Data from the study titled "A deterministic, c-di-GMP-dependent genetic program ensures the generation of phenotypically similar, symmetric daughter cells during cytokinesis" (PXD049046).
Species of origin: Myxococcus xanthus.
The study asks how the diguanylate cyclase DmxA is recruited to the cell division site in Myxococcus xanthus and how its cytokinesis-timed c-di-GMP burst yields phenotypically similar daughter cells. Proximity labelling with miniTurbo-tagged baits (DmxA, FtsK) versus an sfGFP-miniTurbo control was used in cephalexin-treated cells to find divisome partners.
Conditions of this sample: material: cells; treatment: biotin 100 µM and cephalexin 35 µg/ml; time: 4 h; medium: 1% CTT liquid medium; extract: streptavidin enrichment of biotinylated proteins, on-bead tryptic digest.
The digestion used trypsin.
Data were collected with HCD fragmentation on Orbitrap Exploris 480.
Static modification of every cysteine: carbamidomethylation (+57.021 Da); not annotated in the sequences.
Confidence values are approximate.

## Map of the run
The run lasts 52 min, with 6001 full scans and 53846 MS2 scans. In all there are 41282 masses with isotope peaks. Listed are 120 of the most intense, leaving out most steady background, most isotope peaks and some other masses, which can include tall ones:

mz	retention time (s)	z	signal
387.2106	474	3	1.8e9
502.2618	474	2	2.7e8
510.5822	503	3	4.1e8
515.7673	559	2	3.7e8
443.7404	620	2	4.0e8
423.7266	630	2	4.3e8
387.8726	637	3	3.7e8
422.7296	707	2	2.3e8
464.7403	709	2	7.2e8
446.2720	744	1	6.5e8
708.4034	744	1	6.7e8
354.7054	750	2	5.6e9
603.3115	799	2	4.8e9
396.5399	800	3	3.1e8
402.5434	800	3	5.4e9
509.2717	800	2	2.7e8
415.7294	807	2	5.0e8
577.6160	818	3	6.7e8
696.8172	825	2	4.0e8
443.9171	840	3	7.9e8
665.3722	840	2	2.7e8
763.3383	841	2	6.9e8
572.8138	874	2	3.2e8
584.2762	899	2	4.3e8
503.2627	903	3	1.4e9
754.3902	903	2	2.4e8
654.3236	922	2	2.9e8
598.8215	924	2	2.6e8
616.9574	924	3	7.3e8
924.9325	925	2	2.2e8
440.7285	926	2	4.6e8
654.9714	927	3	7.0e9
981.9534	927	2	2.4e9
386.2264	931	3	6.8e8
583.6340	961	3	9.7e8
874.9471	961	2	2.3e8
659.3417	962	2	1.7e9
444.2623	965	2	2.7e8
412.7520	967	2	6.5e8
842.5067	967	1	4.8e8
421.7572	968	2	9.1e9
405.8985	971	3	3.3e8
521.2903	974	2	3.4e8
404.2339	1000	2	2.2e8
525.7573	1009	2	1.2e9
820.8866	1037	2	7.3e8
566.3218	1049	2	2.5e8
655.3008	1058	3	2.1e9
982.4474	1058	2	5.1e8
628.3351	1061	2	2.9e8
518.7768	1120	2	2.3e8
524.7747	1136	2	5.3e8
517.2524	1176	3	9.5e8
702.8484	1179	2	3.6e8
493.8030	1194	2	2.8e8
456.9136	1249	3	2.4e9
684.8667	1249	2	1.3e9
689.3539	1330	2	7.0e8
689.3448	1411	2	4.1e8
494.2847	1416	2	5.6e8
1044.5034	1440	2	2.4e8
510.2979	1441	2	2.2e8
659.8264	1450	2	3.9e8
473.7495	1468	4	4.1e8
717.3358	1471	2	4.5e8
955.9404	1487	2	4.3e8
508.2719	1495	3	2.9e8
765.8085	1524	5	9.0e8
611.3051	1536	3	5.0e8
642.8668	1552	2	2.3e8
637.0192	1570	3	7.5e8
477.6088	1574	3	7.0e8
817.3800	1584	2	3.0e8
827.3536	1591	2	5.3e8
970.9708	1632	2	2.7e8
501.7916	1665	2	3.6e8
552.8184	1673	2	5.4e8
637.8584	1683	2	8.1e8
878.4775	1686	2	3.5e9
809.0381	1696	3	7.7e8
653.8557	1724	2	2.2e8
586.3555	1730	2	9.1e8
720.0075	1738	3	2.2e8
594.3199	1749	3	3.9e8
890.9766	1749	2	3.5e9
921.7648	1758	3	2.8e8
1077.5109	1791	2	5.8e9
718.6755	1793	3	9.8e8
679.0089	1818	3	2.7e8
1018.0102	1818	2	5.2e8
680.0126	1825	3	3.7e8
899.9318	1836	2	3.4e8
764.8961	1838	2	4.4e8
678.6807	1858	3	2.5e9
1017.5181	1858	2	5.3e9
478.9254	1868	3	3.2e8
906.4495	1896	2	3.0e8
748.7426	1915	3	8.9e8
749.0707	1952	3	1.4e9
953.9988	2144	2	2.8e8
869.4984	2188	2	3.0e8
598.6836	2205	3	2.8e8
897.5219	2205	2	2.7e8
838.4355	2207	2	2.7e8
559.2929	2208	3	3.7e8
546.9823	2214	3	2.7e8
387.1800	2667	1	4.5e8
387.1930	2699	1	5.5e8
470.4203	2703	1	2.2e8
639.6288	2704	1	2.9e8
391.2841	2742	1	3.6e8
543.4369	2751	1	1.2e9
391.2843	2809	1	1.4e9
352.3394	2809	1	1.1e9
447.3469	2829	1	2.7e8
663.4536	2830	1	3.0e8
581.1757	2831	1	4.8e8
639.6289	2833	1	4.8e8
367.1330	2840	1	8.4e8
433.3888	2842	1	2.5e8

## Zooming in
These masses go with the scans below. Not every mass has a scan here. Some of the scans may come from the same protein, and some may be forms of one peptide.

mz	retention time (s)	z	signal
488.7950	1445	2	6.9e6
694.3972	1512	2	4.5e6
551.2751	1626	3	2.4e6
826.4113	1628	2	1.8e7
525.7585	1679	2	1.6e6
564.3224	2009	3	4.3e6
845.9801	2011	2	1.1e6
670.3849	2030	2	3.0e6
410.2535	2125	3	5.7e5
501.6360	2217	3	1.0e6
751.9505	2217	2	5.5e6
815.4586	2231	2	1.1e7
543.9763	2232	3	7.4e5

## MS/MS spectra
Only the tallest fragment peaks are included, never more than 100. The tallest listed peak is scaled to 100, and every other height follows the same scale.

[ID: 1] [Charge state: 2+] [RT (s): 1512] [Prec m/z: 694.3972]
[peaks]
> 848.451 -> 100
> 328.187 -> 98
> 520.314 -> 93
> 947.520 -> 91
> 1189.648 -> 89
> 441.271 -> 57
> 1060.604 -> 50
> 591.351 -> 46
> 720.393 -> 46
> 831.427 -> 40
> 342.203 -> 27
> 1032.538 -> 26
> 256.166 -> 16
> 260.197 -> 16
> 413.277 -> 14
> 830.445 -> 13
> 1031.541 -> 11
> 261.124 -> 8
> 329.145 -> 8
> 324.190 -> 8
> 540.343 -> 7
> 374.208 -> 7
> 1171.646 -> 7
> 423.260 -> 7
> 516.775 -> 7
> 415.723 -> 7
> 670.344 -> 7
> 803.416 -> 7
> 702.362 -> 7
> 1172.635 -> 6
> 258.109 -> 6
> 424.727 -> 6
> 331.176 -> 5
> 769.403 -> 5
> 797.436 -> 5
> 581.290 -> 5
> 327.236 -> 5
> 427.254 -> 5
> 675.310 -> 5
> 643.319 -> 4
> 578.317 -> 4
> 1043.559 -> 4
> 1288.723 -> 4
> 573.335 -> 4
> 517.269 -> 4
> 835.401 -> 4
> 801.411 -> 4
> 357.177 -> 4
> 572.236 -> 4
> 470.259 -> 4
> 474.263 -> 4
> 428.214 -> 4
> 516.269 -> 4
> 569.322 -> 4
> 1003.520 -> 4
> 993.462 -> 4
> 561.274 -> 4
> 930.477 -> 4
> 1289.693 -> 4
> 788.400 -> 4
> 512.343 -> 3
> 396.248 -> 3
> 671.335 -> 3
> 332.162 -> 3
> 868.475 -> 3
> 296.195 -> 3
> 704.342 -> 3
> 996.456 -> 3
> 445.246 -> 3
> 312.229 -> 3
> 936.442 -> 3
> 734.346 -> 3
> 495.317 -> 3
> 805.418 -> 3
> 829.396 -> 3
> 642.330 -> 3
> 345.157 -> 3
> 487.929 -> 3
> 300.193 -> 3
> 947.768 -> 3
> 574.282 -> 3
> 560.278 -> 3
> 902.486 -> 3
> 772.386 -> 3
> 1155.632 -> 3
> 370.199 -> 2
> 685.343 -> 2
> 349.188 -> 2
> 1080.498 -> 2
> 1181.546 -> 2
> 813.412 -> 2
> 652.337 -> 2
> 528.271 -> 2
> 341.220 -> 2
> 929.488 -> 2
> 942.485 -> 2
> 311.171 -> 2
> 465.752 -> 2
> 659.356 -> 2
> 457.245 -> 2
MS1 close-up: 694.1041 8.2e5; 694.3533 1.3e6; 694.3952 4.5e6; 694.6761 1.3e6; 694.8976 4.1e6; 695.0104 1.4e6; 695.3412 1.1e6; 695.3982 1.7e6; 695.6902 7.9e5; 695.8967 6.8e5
Assignments:
ion	m/z
y2	260.197
y3	423.260
y4	520.314
y5	591.351
y6	720.393
y7	848.451
y7++	424.727
y8	947.520
y8++	474.263
y9	1060.604
y10	1189.648
y11	1288.723
b3	328.187
b4	441.271
b5	540.343
b7	797.436
b8	868.475
y7-H2O	830.445
y7-NH3	831.427
y7-H2O++	415.723
y8-NH3++	465.752
y10-H2O	1171.646
a3	300.193
a4	413.277
a5	512.343
int. QE	258.109
int. PY	261.124
int. VEL-H2O	324.190
int. QEA	329.145
int. APY	332.162
int. LVQ	341.220
int. VEL	342.203
int. VQE	357.177
int. PYL	374.208
int. VQEA	428.214
int. APYL	445.246
int. ELVQ	470.259
Proposed sequence: VVELVQEAPYLK
P(correct): 0.99
Protein: Lon protease 2 (lon2, P36774)

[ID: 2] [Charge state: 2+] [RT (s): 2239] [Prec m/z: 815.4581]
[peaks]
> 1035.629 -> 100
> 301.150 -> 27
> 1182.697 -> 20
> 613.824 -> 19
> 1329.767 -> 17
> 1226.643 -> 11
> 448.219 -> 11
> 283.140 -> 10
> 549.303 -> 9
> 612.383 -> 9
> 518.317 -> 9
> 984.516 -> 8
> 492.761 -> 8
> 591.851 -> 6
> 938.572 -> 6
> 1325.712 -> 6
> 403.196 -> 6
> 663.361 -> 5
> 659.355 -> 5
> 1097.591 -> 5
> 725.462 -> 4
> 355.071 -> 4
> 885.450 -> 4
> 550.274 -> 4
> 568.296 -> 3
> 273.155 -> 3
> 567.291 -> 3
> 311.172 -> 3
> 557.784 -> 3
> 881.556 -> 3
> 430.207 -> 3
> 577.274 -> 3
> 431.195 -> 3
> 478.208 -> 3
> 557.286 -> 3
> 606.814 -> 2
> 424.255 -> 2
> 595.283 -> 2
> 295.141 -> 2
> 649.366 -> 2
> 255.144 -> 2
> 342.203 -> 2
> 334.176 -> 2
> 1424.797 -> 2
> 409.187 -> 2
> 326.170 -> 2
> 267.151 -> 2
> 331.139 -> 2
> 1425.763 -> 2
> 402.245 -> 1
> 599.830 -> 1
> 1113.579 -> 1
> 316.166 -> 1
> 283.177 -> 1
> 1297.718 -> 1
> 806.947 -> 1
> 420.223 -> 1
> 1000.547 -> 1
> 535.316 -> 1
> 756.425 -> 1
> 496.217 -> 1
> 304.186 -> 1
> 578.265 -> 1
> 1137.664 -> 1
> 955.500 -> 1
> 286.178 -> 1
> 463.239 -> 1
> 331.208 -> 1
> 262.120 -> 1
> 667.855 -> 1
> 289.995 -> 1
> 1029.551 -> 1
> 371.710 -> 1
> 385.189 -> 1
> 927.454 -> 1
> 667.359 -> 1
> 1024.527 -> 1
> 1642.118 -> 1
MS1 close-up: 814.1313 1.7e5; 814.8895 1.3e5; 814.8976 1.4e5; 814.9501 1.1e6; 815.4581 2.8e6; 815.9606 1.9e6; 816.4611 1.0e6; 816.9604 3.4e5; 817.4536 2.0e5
Assignments:
ion	m/z
y3	331.208
y4	402.245
y6	612.383
y7	725.462
y9	881.556
y10	938.572
y11	1035.629
y11++	518.317
y12	1182.697
y12++	591.851
y13	1329.767
b3	301.150
b4	448.219
b5	595.283
b3-H2O	283.140
b4-H2O	430.207
b4-NH3	431.195
b5-H2O	577.274
b5-NH3	578.265
a3	273.155
a4	420.223
a5	567.291
parent-NH3++	806.947
int. FF-CO	267.151
int. FF	295.141
int. PGGV	311.172
int. SVF-H2O	316.166
int. SVF	334.176
int. PGGVL	424.255
Proposed sequence: NSVFFPGGVLPLAVGR
P(correct): 0.99
Protein: Lon protease 2 (lon2, P36774)
Probably co-isolated: LREM[Oxidation]IPEVLEVVSV, 2+, precursor 814.95. Ions: y3 304.186, b5 659.355, b7 885.450, b8 984.516, b10 1226.643, b11 1325.712

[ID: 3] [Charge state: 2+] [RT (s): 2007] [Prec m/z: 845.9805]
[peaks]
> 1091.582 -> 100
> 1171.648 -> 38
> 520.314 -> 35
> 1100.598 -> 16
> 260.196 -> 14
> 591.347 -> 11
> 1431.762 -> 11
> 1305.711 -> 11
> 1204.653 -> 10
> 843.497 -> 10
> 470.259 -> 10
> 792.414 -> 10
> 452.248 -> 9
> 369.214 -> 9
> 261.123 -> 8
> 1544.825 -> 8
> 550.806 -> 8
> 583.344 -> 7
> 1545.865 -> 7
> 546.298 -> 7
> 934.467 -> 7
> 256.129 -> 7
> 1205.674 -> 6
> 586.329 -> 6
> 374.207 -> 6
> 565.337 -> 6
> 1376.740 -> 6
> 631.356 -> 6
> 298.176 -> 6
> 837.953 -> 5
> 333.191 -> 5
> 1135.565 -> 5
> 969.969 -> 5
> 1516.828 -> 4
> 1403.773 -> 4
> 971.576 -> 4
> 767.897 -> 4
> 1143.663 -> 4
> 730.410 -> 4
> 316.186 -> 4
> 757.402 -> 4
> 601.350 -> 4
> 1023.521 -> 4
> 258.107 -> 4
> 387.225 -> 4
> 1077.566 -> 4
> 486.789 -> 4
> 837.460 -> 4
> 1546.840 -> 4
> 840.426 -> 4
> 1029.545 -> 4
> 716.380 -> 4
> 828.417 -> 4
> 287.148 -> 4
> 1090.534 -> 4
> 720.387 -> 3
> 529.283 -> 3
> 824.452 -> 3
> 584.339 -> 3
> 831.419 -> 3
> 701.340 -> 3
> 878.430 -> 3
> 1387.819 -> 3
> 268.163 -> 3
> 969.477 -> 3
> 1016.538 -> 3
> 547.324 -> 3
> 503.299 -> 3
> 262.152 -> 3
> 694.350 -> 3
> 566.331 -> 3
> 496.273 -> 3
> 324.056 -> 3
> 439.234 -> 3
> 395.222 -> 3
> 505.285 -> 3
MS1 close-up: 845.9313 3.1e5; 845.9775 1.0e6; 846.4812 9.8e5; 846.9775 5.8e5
Against scan 1, the neutral mass is about 303.17 Da heavier. Shared peaks include scan 1's y2, y4, y5 and y6. Moved by the same mass: that scan's b3 to 631.356 (b5 here), b5 to 843.497 (b7 here), b7 to 1100.598 (b9 here), b8 to 1171.648 (b10 here).
Assignments:
ion	m/z
y2	260.196
y4	520.314
y5	591.347
y6	720.387
b5	631.356
b7	843.497
b8	971.576
b9	1100.598
b9++	550.806
b10	1171.648
b10++	586.329
b12	1431.762
b12++	716.380
b13	1544.825
y7-NH3	831.419
b2-NH3	287.148
parent-NH3++	837.460
int. PYL	374.207
int. ELVQ	470.259
Proposed sequence: FRVVELVQEAPYLK
P(correct): 0.99
Protein: Lon protease 2 (lon2, P36774)
Probably co-isolated: TLTATLPTYLNALSGR, 2+, precursor 846.47. Ions: b3 316.186, b4 387.225, b6 601.350, y10 1091.582, y12 1305.711, y13 1376.740

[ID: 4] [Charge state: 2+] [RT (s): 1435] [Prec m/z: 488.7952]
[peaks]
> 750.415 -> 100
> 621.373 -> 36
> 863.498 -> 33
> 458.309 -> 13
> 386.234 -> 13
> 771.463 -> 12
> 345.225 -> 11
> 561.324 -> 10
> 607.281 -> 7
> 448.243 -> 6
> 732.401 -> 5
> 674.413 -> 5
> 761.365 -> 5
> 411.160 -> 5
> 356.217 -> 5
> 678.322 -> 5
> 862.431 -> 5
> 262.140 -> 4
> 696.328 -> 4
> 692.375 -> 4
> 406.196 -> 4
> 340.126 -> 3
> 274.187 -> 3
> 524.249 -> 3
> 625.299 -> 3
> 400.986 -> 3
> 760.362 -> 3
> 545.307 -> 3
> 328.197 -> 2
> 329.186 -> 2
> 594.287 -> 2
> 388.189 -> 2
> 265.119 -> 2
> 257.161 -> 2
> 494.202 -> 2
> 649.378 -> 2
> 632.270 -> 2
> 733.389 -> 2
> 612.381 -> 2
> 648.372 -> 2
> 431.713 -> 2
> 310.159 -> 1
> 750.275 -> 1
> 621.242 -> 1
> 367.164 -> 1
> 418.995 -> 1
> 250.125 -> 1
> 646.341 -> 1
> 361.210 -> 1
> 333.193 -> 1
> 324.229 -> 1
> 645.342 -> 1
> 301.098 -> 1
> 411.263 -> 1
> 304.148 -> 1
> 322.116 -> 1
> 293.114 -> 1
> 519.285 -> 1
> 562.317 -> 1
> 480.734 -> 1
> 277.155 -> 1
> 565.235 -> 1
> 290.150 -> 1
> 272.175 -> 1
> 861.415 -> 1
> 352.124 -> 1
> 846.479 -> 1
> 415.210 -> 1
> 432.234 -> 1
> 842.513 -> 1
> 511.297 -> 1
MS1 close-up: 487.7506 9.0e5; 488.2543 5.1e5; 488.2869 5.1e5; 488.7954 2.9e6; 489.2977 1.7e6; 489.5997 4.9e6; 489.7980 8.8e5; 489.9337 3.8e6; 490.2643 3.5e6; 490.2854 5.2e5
Assignments:
ion	m/z
y2	274.187
y3	345.225
y4	458.309
y5	621.373
y6	750.415
y7	863.498
b3	356.217
b4	519.285
y2-NH3	257.161
y3-NH3	328.197
y6-H2O	732.401
y6-NH3	733.389
y7-NH3	846.479
int. EY-CO	265.119
int. YL	277.155
int. EY	293.114
int. LEY-H2O	388.189
int. LEY	406.196
Proposed sequence: ILEYLAVR
P(correct): 0.99
Protein: Lon protease 2 (lon2, P36774)
Probably co-isolated: SHDALTAPLLSVDK, 3+, precursor 489.60. Ions: y2 262.140, b3 340.126, y3 361.210, b4 411.160, y4 448.243, b5 524.249, y5 561.324, b6 625.299, y6 674.413, b7 696.328, y7 771.463

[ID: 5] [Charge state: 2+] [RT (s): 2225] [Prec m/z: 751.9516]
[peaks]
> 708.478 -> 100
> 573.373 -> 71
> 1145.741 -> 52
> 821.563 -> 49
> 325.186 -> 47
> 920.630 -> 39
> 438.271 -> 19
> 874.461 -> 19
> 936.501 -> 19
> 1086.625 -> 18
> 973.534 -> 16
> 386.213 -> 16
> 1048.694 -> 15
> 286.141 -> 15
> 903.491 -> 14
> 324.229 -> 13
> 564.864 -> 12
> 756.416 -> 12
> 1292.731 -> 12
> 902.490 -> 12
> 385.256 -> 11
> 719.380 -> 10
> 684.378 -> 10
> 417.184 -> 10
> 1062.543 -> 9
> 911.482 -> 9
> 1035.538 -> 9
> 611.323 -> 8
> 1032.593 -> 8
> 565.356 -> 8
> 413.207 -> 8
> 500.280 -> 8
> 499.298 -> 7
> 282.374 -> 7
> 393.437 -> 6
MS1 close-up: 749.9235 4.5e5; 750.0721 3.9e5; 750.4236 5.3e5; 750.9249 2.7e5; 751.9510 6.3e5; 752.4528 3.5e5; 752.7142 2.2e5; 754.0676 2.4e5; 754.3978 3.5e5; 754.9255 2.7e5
Assignments:
ion	m/z
y3	385.256
y6	708.478
y7	821.563
y8	920.630
y9	1048.694
y10	1145.741
y10++	573.373
y10-NH3++	564.864
b8-H2O	874.461
int. LPI	324.229
int. PQV	325.186
int. IPQV	438.271
Proposed sequence: EDIPQVLPILPLR
P(correct): 0.99
Protein: Lon protease 2 (lon2, P36774)

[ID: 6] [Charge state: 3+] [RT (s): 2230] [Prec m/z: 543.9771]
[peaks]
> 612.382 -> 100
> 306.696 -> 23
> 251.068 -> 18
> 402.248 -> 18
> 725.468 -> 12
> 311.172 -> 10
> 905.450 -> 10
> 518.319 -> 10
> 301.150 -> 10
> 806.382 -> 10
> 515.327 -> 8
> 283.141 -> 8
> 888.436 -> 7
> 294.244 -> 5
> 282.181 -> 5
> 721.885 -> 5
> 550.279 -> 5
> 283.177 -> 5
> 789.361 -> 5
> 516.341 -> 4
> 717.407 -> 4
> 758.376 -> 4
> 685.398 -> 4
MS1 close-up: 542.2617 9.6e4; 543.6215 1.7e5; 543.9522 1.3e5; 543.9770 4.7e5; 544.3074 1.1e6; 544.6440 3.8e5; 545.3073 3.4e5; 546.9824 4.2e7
The same neutral mass as scan 2, at another charge and at about the same time. Shared peaks include scan 2's b3, y4, y6, y7 and y11++.
Assignments:
ion	m/z
y4	402.248
y5	515.327
y6	612.382
y6++	306.696
y7	725.468
y11++	518.319
b3	301.150
b8	806.382
b9	905.450
b3-H2O	283.141
b8-NH3	789.361
int. PLA	282.181
int. PGGV	311.172
Proposed sequence: NSVFFPGGVLPLAVGR
P(correct): 0.90
Protein: Lon protease 2 (lon2, P36774)

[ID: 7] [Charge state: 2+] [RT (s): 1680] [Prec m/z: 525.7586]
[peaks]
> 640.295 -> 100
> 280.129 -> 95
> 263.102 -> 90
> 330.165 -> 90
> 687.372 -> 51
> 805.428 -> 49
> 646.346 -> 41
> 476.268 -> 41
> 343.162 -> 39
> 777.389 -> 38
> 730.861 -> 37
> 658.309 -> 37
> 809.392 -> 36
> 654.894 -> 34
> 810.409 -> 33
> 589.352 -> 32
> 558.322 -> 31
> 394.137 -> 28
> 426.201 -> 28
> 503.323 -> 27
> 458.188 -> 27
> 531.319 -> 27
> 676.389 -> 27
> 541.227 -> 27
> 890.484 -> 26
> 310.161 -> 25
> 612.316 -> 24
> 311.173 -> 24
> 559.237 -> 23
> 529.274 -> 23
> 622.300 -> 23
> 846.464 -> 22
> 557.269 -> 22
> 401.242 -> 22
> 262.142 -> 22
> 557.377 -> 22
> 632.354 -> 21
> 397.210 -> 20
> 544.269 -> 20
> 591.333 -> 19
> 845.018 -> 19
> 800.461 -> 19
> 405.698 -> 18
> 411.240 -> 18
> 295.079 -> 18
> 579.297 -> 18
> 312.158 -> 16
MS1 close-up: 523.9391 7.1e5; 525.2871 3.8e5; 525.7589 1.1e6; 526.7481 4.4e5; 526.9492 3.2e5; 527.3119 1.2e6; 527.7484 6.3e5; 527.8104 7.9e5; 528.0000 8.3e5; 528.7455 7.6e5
Assignments:
ion	m/z
y2	280.129
b3	330.165
b5	544.269
b7	658.309
y2-NH3	263.102
b3-H2O	312.158
b7-H2O	640.295
int. DGGL	343.162
Proposed sequence: TIDVDGGLNF
P(correct): 0.90
Protein: SDR family oxidoreductase (HNV28_06525, A0A7Y4JGF5)

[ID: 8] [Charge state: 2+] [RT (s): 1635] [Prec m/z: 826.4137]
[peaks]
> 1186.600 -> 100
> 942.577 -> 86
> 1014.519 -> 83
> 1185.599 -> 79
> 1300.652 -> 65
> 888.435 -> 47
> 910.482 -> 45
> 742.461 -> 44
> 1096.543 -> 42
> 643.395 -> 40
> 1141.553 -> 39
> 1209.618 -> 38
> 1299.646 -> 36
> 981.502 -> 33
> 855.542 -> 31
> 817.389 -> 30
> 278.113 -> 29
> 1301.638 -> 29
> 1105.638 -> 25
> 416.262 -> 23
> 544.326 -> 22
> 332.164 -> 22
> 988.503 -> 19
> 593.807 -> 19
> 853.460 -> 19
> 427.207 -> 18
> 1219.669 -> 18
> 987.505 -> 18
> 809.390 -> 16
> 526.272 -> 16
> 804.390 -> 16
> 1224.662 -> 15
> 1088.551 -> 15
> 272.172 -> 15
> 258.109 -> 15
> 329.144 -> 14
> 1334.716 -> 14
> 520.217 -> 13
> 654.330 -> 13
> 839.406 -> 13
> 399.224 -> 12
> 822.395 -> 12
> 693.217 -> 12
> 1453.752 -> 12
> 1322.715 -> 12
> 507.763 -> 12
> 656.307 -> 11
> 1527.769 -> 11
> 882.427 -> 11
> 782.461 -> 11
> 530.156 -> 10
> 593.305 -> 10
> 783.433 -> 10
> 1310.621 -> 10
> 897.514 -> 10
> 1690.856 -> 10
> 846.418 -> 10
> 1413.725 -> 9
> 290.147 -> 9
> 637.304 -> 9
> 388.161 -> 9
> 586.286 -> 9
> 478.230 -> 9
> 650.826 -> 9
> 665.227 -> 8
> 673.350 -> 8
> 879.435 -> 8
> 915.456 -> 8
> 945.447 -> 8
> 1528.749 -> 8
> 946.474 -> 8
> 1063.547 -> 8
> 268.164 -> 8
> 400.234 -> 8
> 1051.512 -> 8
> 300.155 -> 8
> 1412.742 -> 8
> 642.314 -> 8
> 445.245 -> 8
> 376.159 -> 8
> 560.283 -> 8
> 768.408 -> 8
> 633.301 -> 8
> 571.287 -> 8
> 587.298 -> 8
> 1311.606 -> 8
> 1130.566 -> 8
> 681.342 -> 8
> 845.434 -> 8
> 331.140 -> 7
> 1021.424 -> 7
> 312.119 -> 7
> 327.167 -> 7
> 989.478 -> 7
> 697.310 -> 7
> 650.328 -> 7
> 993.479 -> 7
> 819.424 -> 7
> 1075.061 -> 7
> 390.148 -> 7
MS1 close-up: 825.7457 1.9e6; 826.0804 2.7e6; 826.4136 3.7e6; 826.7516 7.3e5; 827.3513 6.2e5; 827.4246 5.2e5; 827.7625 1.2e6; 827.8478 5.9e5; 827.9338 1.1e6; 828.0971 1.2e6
Assignments:
ion	m/z
y4	416.262
y5	544.326
y6	643.395
y7	742.461
y8	855.542
y9	942.577
y10	1105.638
y11	1219.669
y12	1334.716
b5-NH3	530.156
b6-NH3	693.217
parent-H2O++	817.389
Proposed sequence: MGEDNYSLVVQGLAR
P(correct): 0.90
Protein: Lon protease 2 (lon2, P36774)
Probably co-isolated: AQESGLSIYNINPTVAYQVHDR, 3+, precursor 825.74. Ions: y2 290.147, b3 329.144, y3 427.207, y4 526.272, b6 586.286, y5 654.330, y7 888.435, y8 987.505, y9 1088.551, y10 1185.599, y11 1299.646, y12 1412.742

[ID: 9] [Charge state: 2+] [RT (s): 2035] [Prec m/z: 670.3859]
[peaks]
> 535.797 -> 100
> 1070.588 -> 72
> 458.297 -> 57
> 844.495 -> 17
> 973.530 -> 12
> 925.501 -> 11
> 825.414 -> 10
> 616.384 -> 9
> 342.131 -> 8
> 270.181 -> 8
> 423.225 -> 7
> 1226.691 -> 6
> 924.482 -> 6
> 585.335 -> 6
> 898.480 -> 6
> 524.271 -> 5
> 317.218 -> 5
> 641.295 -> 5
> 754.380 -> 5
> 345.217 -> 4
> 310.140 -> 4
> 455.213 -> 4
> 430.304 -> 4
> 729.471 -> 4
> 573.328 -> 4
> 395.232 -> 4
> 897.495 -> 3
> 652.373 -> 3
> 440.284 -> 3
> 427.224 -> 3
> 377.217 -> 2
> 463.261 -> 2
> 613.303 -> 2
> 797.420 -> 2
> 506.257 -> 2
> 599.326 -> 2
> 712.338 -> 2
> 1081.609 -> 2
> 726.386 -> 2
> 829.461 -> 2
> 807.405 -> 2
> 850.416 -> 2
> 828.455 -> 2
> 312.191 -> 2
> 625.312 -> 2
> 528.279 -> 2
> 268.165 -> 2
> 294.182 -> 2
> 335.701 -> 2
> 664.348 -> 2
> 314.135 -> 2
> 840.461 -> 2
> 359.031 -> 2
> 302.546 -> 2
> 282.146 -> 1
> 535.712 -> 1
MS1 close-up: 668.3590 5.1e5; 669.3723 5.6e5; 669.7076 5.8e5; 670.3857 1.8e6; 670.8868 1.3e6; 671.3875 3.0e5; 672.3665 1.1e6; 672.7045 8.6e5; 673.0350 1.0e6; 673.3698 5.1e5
Assignments:
ion	m/z
y3	317.218
y4	430.304
y5	616.384
y6	729.471
y7	844.495
y8	973.530
y9	1070.588
y9++	535.797
y10++	585.335
y11	1226.691
b3	270.181
int. PED	342.131
int. PEDI	455.213
int. PEDIW	641.295
int. PEDIWL	754.380
Proposed sequence: IGVPEDIWLAVK
P(correct): 0.99
Protein: SDR family oxidoreductase (HNV28_06525, A0A7Y4JGF5)

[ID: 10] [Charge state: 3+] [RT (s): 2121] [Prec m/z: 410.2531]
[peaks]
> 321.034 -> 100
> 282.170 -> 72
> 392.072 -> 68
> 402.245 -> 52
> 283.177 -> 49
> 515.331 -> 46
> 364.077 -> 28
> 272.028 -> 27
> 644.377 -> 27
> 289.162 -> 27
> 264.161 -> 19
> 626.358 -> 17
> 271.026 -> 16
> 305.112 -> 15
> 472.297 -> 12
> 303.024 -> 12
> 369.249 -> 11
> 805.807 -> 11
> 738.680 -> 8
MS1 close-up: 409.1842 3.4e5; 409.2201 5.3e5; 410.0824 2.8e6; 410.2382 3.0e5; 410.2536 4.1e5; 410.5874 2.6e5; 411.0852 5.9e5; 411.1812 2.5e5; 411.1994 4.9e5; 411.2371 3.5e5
Assignments:
ion	m/z
y2	289.162
y3	402.245
y4	515.331
y5	644.377
b4	472.297
y5-H2O	626.358
Proposed sequence: MKLVLELLNR
P(correct): 0.99
Protein: Lon protease 2 (lon2, P36774)

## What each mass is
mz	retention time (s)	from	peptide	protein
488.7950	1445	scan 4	ILEYLAVR	lon2
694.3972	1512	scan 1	VVELVQEAPYLK	lon2
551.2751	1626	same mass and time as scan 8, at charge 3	MGEDNYSLVVQGLAR	lon2
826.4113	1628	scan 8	MGEDNYSLVVQGLAR	lon2
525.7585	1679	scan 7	TIDVDGGLNF	SDR family oxidoreductase (A0A7Y4JGF5)
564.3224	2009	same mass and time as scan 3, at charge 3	FRVVELVQEAPYLK	lon2
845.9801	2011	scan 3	FRVVELVQEAPYLK	lon2
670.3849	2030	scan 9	IGVPEDIWLAVK	SDR family oxidoreductase (A0A7Y4JGF5)
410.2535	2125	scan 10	MKLVLELLNR	lon2
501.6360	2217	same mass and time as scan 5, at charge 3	EDIPQVLPILPLR	lon2
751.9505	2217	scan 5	EDIPQVLPILPLR	lon2
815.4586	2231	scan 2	NSVFFPGGVLPLAVGR	lon2
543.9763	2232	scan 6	NSVFFPGGVLPLAVGR	lon2

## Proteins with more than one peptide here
- Scans 1, 2, 3, 4, 5, 6, 8 and 10: 7 peptides of Lon protease 2 (lon2, P36774). These scans cover residues 27-55, 105-133, 216-225 and 357-364 of its 827 residues.
- Scans 7 and 9: 2 peptides of SDR family oxidoreductase (HNV28_06525, A0A7Y4JGF5). These scans cover residues 216-227 and 239-248 of its 248 residues.